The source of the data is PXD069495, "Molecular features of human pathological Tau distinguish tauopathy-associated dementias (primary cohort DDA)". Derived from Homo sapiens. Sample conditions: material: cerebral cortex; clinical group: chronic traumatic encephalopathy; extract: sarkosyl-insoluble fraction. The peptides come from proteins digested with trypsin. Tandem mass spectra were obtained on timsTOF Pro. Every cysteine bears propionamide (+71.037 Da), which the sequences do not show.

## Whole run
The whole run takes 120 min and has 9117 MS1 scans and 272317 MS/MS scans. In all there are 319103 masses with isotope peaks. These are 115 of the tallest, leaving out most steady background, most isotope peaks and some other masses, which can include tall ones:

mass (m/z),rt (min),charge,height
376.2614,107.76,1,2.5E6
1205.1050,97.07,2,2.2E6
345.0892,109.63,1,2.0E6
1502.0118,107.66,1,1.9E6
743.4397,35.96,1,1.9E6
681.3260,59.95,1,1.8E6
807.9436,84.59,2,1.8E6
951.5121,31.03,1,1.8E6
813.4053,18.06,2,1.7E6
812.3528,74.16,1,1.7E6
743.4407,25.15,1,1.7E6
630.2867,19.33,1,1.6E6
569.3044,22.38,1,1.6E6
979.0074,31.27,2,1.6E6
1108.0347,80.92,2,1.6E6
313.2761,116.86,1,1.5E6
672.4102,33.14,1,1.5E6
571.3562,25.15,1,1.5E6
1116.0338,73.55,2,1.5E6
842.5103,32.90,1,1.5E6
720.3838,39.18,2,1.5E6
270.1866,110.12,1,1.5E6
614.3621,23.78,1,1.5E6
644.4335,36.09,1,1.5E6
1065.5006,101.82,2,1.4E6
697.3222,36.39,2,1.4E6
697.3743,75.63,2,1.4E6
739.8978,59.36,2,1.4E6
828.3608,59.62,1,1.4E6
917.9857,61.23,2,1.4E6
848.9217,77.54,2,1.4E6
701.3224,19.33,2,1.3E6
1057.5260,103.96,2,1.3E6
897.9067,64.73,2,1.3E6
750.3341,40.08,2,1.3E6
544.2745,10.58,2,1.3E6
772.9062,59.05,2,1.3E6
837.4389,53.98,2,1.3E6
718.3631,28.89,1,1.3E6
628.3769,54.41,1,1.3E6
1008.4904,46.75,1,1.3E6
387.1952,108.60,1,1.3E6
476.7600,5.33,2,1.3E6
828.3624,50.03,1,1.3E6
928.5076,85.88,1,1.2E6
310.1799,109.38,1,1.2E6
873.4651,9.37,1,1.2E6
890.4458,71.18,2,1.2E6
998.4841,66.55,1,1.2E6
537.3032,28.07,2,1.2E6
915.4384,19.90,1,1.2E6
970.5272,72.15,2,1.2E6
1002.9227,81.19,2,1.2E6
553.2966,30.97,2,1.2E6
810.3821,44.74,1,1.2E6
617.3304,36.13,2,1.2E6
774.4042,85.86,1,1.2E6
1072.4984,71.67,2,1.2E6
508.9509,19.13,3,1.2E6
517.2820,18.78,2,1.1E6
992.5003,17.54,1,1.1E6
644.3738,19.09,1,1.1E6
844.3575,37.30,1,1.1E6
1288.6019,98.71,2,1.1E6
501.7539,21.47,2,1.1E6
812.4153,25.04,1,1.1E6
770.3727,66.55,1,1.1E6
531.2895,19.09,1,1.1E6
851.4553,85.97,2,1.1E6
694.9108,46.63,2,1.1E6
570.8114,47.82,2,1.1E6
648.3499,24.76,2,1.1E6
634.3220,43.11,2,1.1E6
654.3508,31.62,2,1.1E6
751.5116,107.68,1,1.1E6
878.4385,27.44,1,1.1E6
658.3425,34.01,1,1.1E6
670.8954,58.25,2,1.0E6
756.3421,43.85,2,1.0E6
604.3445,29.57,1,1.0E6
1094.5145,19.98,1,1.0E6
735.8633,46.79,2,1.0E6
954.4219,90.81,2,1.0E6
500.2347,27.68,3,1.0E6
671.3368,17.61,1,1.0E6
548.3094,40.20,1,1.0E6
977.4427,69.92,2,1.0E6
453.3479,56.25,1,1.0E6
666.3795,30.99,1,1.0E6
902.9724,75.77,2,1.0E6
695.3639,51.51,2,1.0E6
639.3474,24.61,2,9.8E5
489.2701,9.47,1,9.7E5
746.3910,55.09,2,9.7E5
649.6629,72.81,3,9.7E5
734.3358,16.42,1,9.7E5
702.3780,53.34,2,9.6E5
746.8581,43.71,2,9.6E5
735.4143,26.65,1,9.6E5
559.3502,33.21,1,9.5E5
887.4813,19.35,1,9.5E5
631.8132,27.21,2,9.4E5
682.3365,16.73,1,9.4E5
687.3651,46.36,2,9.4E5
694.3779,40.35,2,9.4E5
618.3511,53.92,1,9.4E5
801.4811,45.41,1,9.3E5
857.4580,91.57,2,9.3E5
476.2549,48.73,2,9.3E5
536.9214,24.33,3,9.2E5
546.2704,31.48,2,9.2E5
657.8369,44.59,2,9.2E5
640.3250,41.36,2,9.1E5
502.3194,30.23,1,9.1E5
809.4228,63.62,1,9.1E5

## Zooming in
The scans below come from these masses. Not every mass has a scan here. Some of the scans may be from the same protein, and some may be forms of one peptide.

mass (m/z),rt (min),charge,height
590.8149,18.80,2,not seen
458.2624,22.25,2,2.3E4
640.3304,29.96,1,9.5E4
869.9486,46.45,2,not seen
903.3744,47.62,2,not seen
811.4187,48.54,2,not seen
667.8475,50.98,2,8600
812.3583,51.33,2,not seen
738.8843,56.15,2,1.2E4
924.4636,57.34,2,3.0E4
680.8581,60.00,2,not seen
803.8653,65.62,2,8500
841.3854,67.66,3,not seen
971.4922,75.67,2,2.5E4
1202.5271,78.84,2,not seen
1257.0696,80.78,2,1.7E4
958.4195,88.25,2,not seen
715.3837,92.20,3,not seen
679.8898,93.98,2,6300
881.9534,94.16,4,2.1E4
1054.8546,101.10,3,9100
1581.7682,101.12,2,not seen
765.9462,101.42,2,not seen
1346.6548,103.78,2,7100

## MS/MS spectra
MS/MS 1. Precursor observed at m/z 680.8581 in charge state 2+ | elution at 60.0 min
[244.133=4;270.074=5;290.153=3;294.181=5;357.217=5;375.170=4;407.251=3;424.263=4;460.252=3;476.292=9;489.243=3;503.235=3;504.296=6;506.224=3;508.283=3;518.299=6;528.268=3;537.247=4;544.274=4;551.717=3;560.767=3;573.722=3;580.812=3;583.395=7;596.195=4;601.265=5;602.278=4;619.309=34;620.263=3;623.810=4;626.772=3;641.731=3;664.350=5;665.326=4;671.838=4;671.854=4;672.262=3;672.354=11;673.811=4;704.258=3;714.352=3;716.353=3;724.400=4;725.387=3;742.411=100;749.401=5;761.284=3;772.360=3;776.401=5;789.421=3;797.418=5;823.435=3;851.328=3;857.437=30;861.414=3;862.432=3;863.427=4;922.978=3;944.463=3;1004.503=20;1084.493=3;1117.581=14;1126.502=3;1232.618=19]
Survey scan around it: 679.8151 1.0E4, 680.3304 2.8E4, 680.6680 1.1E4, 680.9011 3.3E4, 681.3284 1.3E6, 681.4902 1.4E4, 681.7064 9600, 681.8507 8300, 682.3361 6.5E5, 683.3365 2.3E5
Peptide call: unidentified

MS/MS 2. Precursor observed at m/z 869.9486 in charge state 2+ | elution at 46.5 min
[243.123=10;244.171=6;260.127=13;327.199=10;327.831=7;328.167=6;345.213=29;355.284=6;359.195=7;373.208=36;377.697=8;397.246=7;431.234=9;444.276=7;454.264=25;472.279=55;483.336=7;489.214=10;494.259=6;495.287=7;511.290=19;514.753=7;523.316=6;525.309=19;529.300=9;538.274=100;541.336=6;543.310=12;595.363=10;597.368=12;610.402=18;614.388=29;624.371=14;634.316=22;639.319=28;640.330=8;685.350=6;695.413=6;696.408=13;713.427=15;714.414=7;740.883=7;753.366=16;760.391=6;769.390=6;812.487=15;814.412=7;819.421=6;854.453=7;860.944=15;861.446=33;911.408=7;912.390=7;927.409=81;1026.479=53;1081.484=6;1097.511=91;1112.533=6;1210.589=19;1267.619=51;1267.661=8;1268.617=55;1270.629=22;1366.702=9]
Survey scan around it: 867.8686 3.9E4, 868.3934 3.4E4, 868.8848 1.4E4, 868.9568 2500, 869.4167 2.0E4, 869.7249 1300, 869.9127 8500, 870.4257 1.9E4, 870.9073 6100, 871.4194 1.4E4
Peptide call: TTGLVGLAVCNTPHER, 99%
From: NADH dehydrogenase [ubiquinone] 1 alpha subcomplex subunit 5 (NDUFA5, Q16718)
Fragment matches: {"538.274": "y4", "639.319": "y5", "753.366": "y6", "927.409": "y7", "1026.479": "y8", "1097.511": "y9", "1210.589": "y10", "1267.619": "y11", "634.316": "y11(2+)", "1366.702": "y12", "819.421": "y15(2+)", "260.127": "b3", "373.208": "b4", "472.279": "b5", "529.300": "b6", "713.427": "b8", "812.487": "b9", "760.391": "y14-NH3(2+)", "454.264": "b5-H2O", "511.290": "b6-H2O", "624.371": "b7-H2O", "695.413": "b8-H2O", "345.213": "a4", "860.944": "precursor-H2O(2+)", "861.446": "precursor-NH3(2+)", "489.214": "internal VCNT", "1268.617": "y11 iso1"}

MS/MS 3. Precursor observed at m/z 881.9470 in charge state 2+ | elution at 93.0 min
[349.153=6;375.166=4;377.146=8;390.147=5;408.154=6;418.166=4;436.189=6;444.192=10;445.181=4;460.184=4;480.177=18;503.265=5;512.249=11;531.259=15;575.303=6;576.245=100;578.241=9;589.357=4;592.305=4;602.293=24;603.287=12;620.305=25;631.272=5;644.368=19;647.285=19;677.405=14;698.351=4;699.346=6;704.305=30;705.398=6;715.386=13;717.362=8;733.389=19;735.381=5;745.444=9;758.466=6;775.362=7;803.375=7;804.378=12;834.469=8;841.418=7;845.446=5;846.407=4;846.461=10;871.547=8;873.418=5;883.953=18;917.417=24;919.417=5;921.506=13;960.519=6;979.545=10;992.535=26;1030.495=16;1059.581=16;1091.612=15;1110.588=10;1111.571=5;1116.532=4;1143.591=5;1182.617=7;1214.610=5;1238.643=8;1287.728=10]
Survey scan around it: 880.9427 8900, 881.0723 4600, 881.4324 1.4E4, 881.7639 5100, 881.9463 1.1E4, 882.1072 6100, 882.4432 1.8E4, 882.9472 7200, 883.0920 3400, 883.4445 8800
Peptide call: SNFSLAILNVGAPAAGM(+15.99)N, 98%
From: ATP-dependent 6-phosphofructokinase, liver type (PFKL, P17858)
Fragment matches: {"408.154": "y4", "576.245": "y6", "647.285": "y7", "704.305": "y8", "803.375": "y9", "917.417": "y10", "1030.495": "y11", "1143.591": "y12", "1214.610": "y13", "349.153": "b3", "436.189": "b4", "620.305": "b6", "733.389": "b7", "846.461": "b8", "960.519": "b9", "1059.581": "b10", "390.147": "y4-H2O", "512.249": "y6-CH4SO", "418.166": "b4-H2O", "531.259": "b5-H2O", "602.293": "b6-H2O", "603.287": "b6-NH3", "715.386": "b7-H2O", "705.398": "a7", "873.418": "precursor-NH3(2+)", "444.192": "internal PAAGM(+15.99)"}

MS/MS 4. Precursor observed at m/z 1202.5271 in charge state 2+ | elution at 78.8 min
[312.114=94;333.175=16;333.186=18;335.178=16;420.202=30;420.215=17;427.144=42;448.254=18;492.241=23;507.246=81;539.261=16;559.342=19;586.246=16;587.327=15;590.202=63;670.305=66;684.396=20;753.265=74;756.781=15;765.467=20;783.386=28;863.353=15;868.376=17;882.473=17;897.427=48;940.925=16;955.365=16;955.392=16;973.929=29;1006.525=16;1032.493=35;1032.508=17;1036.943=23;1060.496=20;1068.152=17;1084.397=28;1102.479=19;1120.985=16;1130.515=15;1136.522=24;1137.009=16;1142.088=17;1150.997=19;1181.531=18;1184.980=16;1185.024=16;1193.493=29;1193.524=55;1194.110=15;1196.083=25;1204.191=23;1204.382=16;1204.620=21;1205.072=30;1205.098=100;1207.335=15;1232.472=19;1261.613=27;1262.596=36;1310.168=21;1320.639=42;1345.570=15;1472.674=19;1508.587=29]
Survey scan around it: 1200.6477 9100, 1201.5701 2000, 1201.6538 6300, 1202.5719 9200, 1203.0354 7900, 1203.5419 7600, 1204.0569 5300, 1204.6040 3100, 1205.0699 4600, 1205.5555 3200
Peptide call: CHDYYTTEFLYNLYSSEGK, 99%
From: ATP-dependent 6-phosphofructokinase, liver type (PFKL, P17858)
Fragment matches: {"333.175": "y3", "420.202": "y4", "507.246": "y5", "670.305": "y6", "783.386": "y7", "897.427": "y8", "1060.496": "y9", "1320.639": "y11", "312.114": "b2", "427.144": "b3", "590.202": "b4", "753.265": "b5", "955.365": "b7", "1084.397": "b8", "1193.524": "precursor-H2O(2+)"}

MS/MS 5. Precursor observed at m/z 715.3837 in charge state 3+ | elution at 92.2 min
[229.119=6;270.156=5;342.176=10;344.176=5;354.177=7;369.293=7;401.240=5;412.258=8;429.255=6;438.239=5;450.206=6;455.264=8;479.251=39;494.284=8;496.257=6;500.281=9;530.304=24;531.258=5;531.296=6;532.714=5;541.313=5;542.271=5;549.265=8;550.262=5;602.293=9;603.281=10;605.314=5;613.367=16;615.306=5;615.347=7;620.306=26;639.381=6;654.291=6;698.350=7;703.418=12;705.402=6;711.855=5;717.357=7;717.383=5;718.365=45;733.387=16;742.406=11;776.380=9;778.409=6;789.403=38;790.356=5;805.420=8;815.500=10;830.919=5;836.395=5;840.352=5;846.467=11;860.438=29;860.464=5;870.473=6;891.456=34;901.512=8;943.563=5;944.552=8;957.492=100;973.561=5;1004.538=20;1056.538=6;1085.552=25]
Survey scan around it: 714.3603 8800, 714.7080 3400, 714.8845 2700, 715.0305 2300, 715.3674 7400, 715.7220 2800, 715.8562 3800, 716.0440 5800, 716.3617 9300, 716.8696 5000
Relative to scan 3, this peptide measures about 381.25 Da heavier. Shared peaks include that scan's b6, b7 and b8. Moved by the same mass: that scan's y4 to 789.403 (y8 here), y6 to 957.492 (y10 here), y8 to 1085.552 (y12 here).
Peptide call: SNFSLAILNVGAPAAGMNAAVR, 90%
From: ATP-dependent 6-phosphofructokinase, liver type (PFKL, P17858)
Fragment matches: {"530.304": "y5", "718.365": "y7", "789.403": "y8", "860.438": "y9", "957.492": "y10", "479.251": "y10(2+)", "1085.552": "y12", "549.265": "b5", "620.306": "b6", "733.387": "b7", "846.467": "b8", "531.258": "b5-H2O", "602.293": "b6-H2O", "603.281": "b6-NH3", "342.176": "internal NVGA", "412.258": "internal AILN"}

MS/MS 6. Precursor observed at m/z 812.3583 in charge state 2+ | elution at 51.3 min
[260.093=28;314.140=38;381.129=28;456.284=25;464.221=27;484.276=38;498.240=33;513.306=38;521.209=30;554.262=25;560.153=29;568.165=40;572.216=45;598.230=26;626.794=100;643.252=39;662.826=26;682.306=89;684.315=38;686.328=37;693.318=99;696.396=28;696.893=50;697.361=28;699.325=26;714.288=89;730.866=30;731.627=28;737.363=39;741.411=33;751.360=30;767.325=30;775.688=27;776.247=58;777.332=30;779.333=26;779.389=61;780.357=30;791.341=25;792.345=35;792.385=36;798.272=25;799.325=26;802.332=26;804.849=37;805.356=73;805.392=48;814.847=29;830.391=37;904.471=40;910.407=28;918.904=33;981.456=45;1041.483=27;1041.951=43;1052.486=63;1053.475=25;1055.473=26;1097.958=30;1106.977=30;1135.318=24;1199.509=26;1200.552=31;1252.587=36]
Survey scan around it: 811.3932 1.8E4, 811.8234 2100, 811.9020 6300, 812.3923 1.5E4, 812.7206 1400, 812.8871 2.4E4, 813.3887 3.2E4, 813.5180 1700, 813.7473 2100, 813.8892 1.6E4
Peptide call: YGGM(+15.99)FAAVEGAYEN(+0.98)K, 40%
From: Isoform LCRMP-1 of Dihydropyrimidinase-related protein 1 (CRMP1, Q14194-2), if the peptide is right
Fragment matches: {"682.306": "y6", "910.407": "y8", "981.456": "y9", "1052.486": "y10", "572.216": "b5", "643.252": "b6", "714.288": "b7", "780.357": "precursor-CH4SO(2+)"}

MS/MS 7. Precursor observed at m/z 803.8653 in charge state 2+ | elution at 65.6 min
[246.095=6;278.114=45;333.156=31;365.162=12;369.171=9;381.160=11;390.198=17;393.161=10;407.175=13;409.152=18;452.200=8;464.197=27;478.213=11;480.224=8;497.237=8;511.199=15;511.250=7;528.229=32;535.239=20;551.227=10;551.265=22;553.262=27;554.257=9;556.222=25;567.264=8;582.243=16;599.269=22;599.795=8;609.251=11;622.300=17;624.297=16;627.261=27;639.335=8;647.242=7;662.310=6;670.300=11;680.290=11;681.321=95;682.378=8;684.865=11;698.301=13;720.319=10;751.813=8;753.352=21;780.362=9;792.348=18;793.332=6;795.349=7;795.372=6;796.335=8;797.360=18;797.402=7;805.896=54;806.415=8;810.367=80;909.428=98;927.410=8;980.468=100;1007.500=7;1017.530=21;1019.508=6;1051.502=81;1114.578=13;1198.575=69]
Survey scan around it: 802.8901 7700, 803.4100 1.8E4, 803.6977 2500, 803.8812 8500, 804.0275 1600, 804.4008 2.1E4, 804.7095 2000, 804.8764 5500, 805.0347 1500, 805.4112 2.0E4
Peptide call: YGGMFAAVEGAYENK, 99%
From: Isoform LCRMP-1 of Dihydropyrimidinase-related protein 1 (CRMP1, Q14194-2)
Fragment matches: {"390.198": "y3", "553.262": "y4", "624.297": "y5", "681.321": "y6", "810.367": "y7", "909.428": "y8", "980.468": "y9", "1051.502": "y10", "1198.575": "y11", "599.795": "y11(2+)", "278.114": "b3", "409.152": "b4", "556.222": "b5", "627.261": "b6", "698.301": "b7", "797.360": "b8", "792.348": "y7-H2O", "793.332": "y7-NH3", "609.251": "b6-H2O", "680.290": "b7-H2O", "381.160": "a4", "528.229": "a5", "599.269": "a6", "670.300": "a7", "795.349": "precursor-NH3(2+)", "393.161": "internal GGMF", "407.175": "internal GMFA"}

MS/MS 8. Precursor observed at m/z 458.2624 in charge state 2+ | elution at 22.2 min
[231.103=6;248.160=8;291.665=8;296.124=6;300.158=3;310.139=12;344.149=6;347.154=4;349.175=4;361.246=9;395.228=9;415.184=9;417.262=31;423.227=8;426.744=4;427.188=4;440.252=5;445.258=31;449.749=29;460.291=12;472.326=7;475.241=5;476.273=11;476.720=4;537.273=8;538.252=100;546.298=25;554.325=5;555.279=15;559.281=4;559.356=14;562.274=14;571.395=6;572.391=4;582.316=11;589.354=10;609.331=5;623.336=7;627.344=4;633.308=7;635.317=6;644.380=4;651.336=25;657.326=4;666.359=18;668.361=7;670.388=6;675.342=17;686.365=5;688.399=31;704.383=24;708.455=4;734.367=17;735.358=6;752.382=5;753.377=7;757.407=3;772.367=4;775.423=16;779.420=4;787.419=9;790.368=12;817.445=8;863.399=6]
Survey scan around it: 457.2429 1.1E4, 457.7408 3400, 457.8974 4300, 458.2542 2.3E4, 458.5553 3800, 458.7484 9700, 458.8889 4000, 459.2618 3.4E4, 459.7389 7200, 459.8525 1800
Peptide call: unidentified

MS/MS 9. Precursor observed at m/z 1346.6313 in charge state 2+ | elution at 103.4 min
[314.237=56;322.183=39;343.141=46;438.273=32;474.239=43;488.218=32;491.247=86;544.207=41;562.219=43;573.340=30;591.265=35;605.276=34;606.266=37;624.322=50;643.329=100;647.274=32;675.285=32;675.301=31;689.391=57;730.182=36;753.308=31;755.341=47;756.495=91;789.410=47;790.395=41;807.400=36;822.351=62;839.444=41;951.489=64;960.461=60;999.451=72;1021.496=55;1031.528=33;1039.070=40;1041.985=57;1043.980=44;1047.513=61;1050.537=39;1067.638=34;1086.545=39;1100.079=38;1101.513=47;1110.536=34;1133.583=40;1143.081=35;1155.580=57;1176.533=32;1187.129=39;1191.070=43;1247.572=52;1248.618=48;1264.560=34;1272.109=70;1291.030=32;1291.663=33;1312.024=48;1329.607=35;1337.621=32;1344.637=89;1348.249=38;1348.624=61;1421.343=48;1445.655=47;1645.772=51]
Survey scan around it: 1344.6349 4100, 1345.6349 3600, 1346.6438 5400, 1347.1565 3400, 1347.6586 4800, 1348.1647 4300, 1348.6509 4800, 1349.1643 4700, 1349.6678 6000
Peptide call: MGMEAVMALLEATPDTPACVVTLSGN, 30%
From: ATP-dependent 6-phosphofructokinase, liver type (PFKL, P17858), if the peptide is right
Fragment matches: {"491.247": "y5", "689.391": "y7", "1031.528": "y10", "1344.637": "y13", "1645.772": "y16", "1047.513": "b10", "1176.533": "b11", "1247.572": "b12", "1348.624": "b13", "1337.621": "precursor-H2O(2+)"}

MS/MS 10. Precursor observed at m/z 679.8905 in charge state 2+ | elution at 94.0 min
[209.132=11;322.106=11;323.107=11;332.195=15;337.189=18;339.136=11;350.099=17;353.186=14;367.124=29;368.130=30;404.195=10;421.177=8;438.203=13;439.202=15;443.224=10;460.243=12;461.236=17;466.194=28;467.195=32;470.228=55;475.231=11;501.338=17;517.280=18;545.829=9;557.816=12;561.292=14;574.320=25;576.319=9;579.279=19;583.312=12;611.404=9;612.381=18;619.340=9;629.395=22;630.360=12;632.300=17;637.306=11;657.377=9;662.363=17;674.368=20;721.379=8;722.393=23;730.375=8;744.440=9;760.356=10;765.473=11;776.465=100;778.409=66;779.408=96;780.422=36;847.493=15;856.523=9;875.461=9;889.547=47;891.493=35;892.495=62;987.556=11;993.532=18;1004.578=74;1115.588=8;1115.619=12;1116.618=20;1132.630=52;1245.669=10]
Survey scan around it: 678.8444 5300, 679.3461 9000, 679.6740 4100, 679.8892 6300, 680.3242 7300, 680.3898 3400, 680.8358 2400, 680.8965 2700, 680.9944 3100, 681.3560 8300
Peptide call: not identified

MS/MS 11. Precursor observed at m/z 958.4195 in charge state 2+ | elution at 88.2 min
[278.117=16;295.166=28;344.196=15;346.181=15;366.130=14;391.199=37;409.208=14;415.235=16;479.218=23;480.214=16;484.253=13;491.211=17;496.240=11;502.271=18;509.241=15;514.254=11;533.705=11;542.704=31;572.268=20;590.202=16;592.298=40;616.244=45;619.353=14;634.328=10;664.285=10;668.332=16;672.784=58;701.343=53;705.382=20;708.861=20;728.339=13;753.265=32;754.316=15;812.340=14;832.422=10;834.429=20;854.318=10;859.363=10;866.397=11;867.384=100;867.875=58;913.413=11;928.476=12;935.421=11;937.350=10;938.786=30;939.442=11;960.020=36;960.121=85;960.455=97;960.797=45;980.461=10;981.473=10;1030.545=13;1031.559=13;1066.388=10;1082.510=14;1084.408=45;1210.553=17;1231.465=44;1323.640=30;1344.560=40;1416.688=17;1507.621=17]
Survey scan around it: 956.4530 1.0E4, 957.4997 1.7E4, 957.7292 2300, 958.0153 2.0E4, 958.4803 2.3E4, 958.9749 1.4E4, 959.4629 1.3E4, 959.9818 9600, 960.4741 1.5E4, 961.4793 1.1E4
Compared with scan 4, the neutral mass is about 488.22 Da lighter. Shared peaks include scan 4's b4, b5 and b8. Moved by the same mass: scan 4's y7 to 295.166 (y2 here), y8 to 409.208 (y3 here), y9 to 572.268 (y4 here), y11 to 832.422 (y6 here).
Peptide call: CHDYYTTEFLYNLY, 99%
From: ATP-dependent 6-phosphofructokinase, liver type (PFKL, P17858)
Fragment matches: {"295.166": "y2", "409.208": "y3", "572.268": "y4", "832.422": "y6", "590.202": "b4", "753.265": "b5", "854.318": "b6", "1084.408": "b8", "542.704": "b8(2+)", "1231.465": "b9", "616.244": "b9(2+)", "1344.560": "b10", "672.784": "b10(2+)", "1507.621": "b11", "754.316": "b11(2+)", "867.875": "b13(2+)", "391.199": "y3-H2O", "668.332": "y5-NH3", "937.350": "b7-H2O", "1066.388": "b8-H2O", "533.705": "b8-H2O(2+)", "859.363": "b13-NH3(2+)"}

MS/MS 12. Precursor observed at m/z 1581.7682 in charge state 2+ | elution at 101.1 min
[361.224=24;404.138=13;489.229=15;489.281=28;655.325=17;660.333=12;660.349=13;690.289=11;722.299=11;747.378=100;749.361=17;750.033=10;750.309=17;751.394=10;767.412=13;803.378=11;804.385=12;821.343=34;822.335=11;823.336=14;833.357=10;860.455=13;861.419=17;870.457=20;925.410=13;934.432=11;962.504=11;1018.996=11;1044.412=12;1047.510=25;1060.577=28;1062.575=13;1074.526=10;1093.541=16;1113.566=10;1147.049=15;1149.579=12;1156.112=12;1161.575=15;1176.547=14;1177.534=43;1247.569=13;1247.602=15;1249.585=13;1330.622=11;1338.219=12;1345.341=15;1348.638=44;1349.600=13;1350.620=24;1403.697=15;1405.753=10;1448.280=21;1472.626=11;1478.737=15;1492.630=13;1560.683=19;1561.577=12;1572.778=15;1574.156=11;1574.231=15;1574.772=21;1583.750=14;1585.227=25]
Peptide call: MGMEAVMALLEATPDTPACVVTLSGNQSVR, 90%
From: ATP-dependent 6-phosphofructokinase, liver type (PFKL, P17858)
Fragment matches: {"361.224": "y3", "489.281": "y4", "660.349": "y6", "747.378": "y7", "860.455": "y8", "1060.577": "y10", "750.309": "b7", "821.343": "b8", "934.432": "b9", "1047.510": "b10", "1176.547": "b11", "1247.569": "b12", "1348.638": "b13", "1560.683": "b15", "1478.737": "y28-H2O(2+)", "1330.622": "b13-H2O", "1572.778": "precursor-H2O(2+)"}

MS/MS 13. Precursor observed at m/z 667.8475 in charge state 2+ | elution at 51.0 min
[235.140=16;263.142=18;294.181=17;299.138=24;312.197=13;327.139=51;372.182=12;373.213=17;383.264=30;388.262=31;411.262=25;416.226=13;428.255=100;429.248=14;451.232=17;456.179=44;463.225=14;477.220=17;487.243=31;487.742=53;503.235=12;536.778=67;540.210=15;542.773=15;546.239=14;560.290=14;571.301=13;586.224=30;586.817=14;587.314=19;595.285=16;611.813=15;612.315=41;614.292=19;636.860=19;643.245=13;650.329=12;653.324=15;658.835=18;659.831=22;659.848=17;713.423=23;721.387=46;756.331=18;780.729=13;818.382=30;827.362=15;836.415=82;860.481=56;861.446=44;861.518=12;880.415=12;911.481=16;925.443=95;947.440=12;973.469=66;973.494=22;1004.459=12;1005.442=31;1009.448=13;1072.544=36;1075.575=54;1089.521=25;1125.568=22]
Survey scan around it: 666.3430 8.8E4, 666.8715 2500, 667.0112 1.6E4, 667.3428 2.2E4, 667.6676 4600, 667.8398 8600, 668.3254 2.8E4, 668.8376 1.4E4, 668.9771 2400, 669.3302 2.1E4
Peptide call: YVVHDGFEGLAK, 99%
From: ATP-dependent 6-phosphofructokinase, liver type (PFKL, P17858)
Fragment matches: {"388.262": "y4", "721.387": "y7", "836.415": "y8", "973.469": "y9", "487.243": "y9(2+)", "1072.544": "y10", "536.778": "y10(2+)", "263.142": "b2", "614.292": "b5", "818.382": "b7", "947.440": "b8", "1004.459": "b9", "235.140": "a2", "658.835": "precursor-H2O(2+)", "451.232": "internal VVHD"}

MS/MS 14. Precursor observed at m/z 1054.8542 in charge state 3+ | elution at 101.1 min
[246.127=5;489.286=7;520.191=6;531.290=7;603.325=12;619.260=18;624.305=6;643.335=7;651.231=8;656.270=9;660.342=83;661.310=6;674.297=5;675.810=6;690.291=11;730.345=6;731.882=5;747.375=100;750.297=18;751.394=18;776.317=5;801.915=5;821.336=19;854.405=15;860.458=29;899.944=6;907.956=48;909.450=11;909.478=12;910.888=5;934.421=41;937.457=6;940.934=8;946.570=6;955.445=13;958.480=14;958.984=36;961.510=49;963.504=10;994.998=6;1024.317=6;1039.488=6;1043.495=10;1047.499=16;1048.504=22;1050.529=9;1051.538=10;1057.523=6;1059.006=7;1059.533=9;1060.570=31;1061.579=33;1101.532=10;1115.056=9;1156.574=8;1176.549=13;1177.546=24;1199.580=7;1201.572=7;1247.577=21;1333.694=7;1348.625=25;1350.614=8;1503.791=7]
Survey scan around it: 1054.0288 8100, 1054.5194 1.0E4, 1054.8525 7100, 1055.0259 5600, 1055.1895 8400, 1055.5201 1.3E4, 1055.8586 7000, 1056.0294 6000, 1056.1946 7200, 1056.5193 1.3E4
Same neutral mass as scan 12, at another charge and at about the same time. Recurring here: that scan's b11, b12, b13, y4, y6, y7, y8 and y10.
Peptide call: MGMEAVMALLEATPDTPACVVTLSGNQSVR, 99%
From: ATP-dependent 6-phosphofructokinase, liver type (PFKL, P17858)
Fragment matches: {"489.286": "y4", "603.325": "y5", "660.342": "y6", "747.375": "y7", "860.458": "y8", "961.510": "y9", "1060.570": "y10", "1333.694": "y12", "751.394": "y14(2+)", "801.915": "y15(2+)", "907.956": "y17(2+)", "958.480": "y18(2+)", "1115.056": "y21(2+)", "520.191": "b5", "619.260": "b6", "750.297": "b7", "821.336": "b8", "934.421": "b9", "1047.499": "b10", "1176.549": "b11", "1247.577": "b12", "1348.625": "b13", "730.345": "y7-NH3", "656.270": "internal PDTPAC", "1061.579": "y10 iso1"}

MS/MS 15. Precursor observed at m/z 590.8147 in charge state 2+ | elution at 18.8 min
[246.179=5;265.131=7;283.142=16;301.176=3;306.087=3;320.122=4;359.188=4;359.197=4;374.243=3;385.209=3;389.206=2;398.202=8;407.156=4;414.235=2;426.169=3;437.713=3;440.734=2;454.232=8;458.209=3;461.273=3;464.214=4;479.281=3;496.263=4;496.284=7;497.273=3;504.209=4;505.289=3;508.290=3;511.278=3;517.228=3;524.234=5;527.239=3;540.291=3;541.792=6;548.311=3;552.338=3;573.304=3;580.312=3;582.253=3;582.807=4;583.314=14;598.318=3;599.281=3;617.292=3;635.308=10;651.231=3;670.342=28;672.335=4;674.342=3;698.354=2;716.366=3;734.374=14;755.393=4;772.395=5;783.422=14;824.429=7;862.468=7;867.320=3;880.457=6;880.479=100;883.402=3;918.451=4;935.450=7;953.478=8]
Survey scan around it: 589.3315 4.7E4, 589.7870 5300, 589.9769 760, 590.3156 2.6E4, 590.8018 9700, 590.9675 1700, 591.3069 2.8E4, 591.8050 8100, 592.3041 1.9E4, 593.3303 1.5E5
Peptide call: N(+0.98)GKPISSSYVK, 98%
From: ATP-dependent 6-phosphofructokinase, liver type (PFKL, P17858)
Fragment matches: {"246.179": "y2", "496.284": "y4", "583.314": "y5", "670.342": "y6", "783.422": "y7", "880.479": "y8", "440.734": "y8(2+)", "398.202": "b4", "511.278": "b5", "598.318": "b6", "772.395": "b8", "935.450": "b9", "862.468": "y8-H2O", "283.142": "b3-H2O", "580.312": "b6-H2O", "385.209": "internal PISS"}

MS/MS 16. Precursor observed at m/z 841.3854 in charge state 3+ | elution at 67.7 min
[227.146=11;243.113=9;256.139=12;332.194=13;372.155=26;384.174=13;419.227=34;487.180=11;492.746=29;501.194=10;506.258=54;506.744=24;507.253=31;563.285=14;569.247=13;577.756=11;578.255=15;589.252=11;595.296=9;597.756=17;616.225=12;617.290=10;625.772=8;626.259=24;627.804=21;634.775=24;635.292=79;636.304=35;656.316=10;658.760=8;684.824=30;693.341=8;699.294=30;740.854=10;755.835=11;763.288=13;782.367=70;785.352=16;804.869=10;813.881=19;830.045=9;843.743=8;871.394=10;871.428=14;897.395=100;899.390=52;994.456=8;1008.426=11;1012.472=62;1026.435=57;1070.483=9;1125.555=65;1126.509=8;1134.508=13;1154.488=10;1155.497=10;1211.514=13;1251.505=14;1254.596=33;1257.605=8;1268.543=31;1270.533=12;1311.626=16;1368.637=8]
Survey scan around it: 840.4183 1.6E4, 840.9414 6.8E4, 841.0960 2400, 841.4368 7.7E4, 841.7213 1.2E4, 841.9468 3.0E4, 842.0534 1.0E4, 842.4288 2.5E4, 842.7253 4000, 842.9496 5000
Peptide call: TQAEDM(+15.99)LVSYENIIQTAM(+15.99)MSSK, 30% / TQAEDM(+15.99)LVSYENIIQTAMM(+15.99)SSK, 30%
From: Xin actin-binding repeat-containing protein 2 (XIRP2, A4UGR9), if the peptide is right
Fragment matches (best match): {"899.390": "y8", "1012.472": "y9", "506.744": "y9(2+)", "1125.555": "y10", "563.285": "y10(2+)", "1368.637": "y12", "684.824": "y12(2+)", "1154.488": "b10", "994.456": "y9-H2O", "1155.497": "b10 iso1"}

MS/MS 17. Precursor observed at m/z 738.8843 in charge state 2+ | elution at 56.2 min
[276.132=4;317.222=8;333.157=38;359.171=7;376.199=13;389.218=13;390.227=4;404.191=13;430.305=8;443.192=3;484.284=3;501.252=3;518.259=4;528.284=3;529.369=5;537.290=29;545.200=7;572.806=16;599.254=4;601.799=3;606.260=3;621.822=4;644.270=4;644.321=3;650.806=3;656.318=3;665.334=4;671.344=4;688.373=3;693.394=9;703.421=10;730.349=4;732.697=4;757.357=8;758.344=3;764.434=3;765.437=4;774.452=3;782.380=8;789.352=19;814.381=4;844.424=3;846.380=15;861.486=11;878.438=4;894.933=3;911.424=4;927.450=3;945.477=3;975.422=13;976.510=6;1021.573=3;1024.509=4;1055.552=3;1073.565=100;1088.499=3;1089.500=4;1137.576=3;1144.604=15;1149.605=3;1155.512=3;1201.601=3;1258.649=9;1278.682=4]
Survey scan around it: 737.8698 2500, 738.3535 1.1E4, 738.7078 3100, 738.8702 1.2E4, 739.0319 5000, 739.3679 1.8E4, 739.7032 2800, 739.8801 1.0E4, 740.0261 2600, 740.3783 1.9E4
Peptide call: FANAPDSACVIGLK, 99%
From: ATP-dependent 6-phosphofructokinase, liver type (PFKL, P17858)
Fragment matches: {"317.222": "y3", "430.305": "y4", "529.369": "y5", "703.421": "y6", "774.452": "y7", "861.486": "y8", "976.510": "y9", "1073.565": "y10", "537.290": "y10(2+)", "1144.604": "y11", "572.806": "y11(2+)", "1258.649": "y12", "665.334": "y13(2+)", "333.157": "b3", "404.191": "b4", "501.252": "b5", "1055.552": "y10-H2O", "528.284": "y10-H2O(2+)", "599.254": "b6-NH3", "376.199": "a4", "545.200": "internal PDSAC", "644.270": "internal PDSACV"}

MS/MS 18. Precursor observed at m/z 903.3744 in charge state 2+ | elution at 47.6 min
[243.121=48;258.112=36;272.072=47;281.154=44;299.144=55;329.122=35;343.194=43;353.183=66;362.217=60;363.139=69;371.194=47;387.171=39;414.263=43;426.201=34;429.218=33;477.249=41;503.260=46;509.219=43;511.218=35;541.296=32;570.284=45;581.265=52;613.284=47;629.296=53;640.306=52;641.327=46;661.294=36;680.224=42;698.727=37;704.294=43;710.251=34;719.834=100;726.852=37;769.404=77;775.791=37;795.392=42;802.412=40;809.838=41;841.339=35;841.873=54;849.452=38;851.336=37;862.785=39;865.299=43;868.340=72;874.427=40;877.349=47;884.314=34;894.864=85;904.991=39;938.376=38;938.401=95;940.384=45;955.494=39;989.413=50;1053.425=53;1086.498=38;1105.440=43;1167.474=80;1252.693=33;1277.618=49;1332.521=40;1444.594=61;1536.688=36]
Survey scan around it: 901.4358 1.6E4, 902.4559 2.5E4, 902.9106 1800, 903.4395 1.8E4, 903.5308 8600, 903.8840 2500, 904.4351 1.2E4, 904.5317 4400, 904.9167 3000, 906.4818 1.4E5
Peptide call: TSCLYNDPEMSSMEK, 90%
From: Protein prune homolog 2 (PRUNE2, Q8WUY3)
Fragment matches: {"581.265": "y5", "841.339": "y7", "938.401": "y8", "1053.425": "y9", "1167.474": "y10", "363.139": "b3", "868.340": "b7", "851.336": "b7-NH3", "894.864": "precursor-NH3(2+)"}

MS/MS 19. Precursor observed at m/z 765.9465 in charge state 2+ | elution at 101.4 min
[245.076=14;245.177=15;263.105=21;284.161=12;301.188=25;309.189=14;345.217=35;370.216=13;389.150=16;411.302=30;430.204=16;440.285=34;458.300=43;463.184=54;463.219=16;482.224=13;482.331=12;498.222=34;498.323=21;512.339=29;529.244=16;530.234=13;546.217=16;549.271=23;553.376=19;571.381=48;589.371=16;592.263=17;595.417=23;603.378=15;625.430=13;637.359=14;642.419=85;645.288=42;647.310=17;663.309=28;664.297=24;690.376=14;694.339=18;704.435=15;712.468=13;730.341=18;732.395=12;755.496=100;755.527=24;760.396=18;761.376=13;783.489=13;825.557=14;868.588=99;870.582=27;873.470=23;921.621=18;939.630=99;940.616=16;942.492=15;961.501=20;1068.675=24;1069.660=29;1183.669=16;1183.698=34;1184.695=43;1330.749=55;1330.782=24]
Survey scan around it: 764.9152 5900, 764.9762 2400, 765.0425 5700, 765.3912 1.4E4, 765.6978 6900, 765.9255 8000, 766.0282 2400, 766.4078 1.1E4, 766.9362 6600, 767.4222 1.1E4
Peptide call: TVFDEAIIAILTPK, 99%
From: Rho-related GTP-binding protein RhoQ (RHOQ, P17081)
Fragment matches: {"345.217": "y3", "458.300": "y4", "571.381": "y5", "642.419": "y6", "755.496": "y7", "868.588": "y8", "939.630": "y9", "1068.675": "y10", "1183.698": "y11", "1330.749": "y12", "463.219": "b4", "592.263": "b5", "663.309": "b6", "440.285": "y4-H2O", "553.376": "y5-H2O", "921.621": "y9-H2O", "645.288": "b6-H2O", "942.492": "b9-H2O", "245.076": "internal DE", "263.105": "internal FD", "463.184": "internal FDEA", "1184.695": "y11 iso1"}

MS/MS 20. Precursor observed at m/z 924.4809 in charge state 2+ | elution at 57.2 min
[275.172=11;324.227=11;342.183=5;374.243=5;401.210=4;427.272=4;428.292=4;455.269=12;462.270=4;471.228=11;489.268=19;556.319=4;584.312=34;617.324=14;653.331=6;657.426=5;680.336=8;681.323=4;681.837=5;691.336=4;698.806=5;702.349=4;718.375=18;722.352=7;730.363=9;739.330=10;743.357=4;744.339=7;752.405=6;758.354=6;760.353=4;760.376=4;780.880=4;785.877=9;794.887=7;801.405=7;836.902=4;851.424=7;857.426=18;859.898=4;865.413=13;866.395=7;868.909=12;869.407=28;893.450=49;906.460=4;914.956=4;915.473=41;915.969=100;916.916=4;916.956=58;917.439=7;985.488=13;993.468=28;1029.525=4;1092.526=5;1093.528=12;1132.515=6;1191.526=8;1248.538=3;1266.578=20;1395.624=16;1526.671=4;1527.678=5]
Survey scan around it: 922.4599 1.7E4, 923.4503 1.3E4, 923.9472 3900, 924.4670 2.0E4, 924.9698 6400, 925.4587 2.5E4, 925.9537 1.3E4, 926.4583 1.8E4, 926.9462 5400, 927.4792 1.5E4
Peptide call: LPLMECVQMTKEVQK, 98%
From: ATP-dependent 6-phosphofructokinase, liver type (PFKL, P17858)
Fragment matches: {"275.172": "y2", "374.243": "y3", "324.227": "b3", "455.269": "b4", "584.312": "b5", "758.354": "b6", "857.426": "b7", "985.488": "b8", "851.424": "b14(2+)", "427.272": "a4", "556.319": "a5", "730.363": "a6", "915.473": "precursor-H2O(2+)", "915.969": "precursor-NH3(2+)", "342.183": "internal PLM", "471.228": "internal PLME", "744.339": "internal PLMECV"}

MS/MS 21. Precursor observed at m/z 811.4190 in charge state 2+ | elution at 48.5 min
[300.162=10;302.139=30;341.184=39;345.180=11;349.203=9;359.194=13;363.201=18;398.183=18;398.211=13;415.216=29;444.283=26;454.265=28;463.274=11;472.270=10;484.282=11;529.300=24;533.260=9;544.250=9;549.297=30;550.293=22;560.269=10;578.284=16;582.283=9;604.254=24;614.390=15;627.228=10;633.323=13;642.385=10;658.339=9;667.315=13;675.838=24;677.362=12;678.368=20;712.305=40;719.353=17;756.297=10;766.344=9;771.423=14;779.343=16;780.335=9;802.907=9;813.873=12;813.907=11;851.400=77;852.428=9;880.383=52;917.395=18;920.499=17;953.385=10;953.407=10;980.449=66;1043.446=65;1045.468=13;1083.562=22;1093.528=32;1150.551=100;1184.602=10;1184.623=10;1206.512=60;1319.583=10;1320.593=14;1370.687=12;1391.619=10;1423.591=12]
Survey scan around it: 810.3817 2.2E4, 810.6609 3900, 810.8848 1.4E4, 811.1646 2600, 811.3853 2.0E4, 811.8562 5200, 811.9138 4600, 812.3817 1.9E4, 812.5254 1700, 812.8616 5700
Peptide call: AISSIGLECQSVTSR, 99%
From: Resistin (RETN, Q9HD89)
Fragment matches: {"363.201": "y3", "549.297": "y5", "677.362": "y6", "851.400": "y7", "980.449": "y8", "1093.528": "y9", "1150.551": "y10", "675.838": "y12(2+)", "719.353": "y13(2+)", "359.194": "b4", "472.270": "b5", "529.300": "b6", "642.385": "b7", "771.423": "b8", "667.315": "y12-NH3(2+)", "341.184": "b4-H2O", "454.265": "b5-H2O", "444.283": "a5", "614.390": "a7", "802.907": "precursor-NH3(2+)"}
Another precursor seems to contribute: TEALYYTDDTAMAR, charge 2, m/z 810.87; its peaks: b4 415.216, b5 578.284, y8 880.383, y9 1043.446, y10 1206.512

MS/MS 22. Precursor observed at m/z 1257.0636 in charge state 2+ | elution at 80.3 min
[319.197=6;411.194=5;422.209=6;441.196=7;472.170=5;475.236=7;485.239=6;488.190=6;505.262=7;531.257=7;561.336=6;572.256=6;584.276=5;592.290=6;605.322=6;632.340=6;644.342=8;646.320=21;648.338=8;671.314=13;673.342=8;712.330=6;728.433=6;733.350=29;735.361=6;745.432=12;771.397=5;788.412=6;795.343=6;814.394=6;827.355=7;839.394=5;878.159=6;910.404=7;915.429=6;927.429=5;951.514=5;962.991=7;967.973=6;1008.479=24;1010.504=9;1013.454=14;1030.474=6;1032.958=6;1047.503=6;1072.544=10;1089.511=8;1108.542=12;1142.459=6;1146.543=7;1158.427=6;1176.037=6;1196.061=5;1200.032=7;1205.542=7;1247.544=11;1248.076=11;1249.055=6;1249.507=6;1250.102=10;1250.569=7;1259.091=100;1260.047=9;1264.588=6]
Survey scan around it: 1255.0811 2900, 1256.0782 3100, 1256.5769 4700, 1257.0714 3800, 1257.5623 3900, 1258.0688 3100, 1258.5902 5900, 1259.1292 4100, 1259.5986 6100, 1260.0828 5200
Peptide call: NIADAWSSSEQ(+0.98)ESVFQSPESWK, 40% / NIADAWSSSEQESVFQSPESWK isolated at M+1, 40%
From: Protein prune homolog 2 (PRUNE2, Q8WUY3), if the peptide is right
Fragment matches (best match): {"646.320": "y5", "733.350": "y6", "1008.479": "y8", "1200.032": "y21(2+)", "485.239": "b5", "671.314": "b6", "531.257": "y4-H2O"}

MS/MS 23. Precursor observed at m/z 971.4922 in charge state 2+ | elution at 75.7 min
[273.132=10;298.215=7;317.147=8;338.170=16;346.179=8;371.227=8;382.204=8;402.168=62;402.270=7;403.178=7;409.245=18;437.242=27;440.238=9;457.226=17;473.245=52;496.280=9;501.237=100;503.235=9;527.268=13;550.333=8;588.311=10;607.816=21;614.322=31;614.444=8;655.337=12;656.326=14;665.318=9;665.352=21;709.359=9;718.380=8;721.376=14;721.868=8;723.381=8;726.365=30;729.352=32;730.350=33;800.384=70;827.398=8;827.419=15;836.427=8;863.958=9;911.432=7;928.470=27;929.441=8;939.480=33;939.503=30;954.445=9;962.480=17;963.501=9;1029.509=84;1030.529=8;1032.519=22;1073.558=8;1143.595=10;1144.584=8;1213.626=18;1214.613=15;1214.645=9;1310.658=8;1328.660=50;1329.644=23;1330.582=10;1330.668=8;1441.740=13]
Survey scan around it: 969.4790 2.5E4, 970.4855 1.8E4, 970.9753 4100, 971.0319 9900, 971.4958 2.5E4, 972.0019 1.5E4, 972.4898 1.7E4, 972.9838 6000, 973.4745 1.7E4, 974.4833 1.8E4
Peptide call: (+27.99)-IMEVIDAITTTAQSHQR, 90%
From: ATP-dependent 6-phosphofructokinase, liver type (PFKL, P17858)
Fragment matches: {"440.238": "y3", "527.268": "y4", "655.337": "y5", "726.365": "y6", "827.419": "y7", "928.470": "y8", "1029.509": "y9", "1213.626": "y11", "1328.660": "y12", "1441.740": "y13", "721.376": "y13(2+)", "273.132": "b2", "402.168": "b3", "501.237": "b4", "614.322": "b5", "729.352": "b6", "800.384": "b7", "911.432": "y8-NH3", "1310.658": "y12-H2O", "656.326": "y12-NH3(2+)", "473.245": "a4", "962.480": "precursor-H2O(2+)"}

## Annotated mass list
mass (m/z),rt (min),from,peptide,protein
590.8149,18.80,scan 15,N(+0.98)GKPISSSYVK,PFKL
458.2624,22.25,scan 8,not assigned,-
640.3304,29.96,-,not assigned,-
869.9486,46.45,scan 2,TTGLVGLAVCNTPHER,NDUFA5
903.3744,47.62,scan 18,TSCLYNDPEMSSMEK,PRUNE2
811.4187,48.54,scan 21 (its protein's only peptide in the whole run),AISSIGLECQSVTSR,RETN (rests on one peptide)
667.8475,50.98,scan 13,YVVHDGFEGLAK,PFKL
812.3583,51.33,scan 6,YGGM(+15.99)FAAVEGAYEN(+0.98)K (only a guess),"CRMP1, if the peptide is right"
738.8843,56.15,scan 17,FANAPDSACVIGLK,PFKL
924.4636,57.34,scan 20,LPLMECVQMTKEVQK,PFKL
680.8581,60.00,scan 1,not assigned,-
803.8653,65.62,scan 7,YGGMFAAVEGAYENK,CRMP1
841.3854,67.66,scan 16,TQAEDM(+15.99)LVSYENIIQTAM(+15.99)MSSK (only a guess),"XIRP2, if the peptide is right"
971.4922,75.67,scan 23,(+27.99)-IMEVIDAITTTAQSHQR,PFKL
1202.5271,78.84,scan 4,CHDYYTTEFLYNLYSSEGK,PFKL
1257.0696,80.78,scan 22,NIADAWSSSEQ(+0.98)ESVFQSPESWK (only a guess),"PRUNE2, if the peptide is right"
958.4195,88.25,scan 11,CHDYYTTEFLYNLY,PFKL
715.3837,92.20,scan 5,SNFSLAILNVGAPAAGMNAAVR,PFKL
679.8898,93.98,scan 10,not assigned,-
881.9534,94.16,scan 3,SNFSLAILNVGAPAAGM(+15.99)N,PFKL
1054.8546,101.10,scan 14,MGMEAVMALLEATPDTPACVVTLSGNQSVR,PFKL
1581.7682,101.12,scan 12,MGMEAVMALLEATPDTPACVVTLSGNQSVR,PFKL
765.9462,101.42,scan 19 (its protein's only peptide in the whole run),TVFDEAIIAILTPK,RHOQ (rests on one peptide)
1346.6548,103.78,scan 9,MGMEAVMALLEATPDTPACVVTLSGN (only a guess),"PFKL, if the peptide is right"

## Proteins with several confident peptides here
- Scans 3, 4, 5, 11, 12, 13, 14, 15, 17, 20 and 23: 10 peptides of ATP-dependent 6-phosphofructokinase, liver type (PFKL, P17858). These scans cover residues 185-201, 270-280, 316-360, 398-419, 433-444, 630-648 and 700-713 of its 780 residues. Scan 9 may belong here too.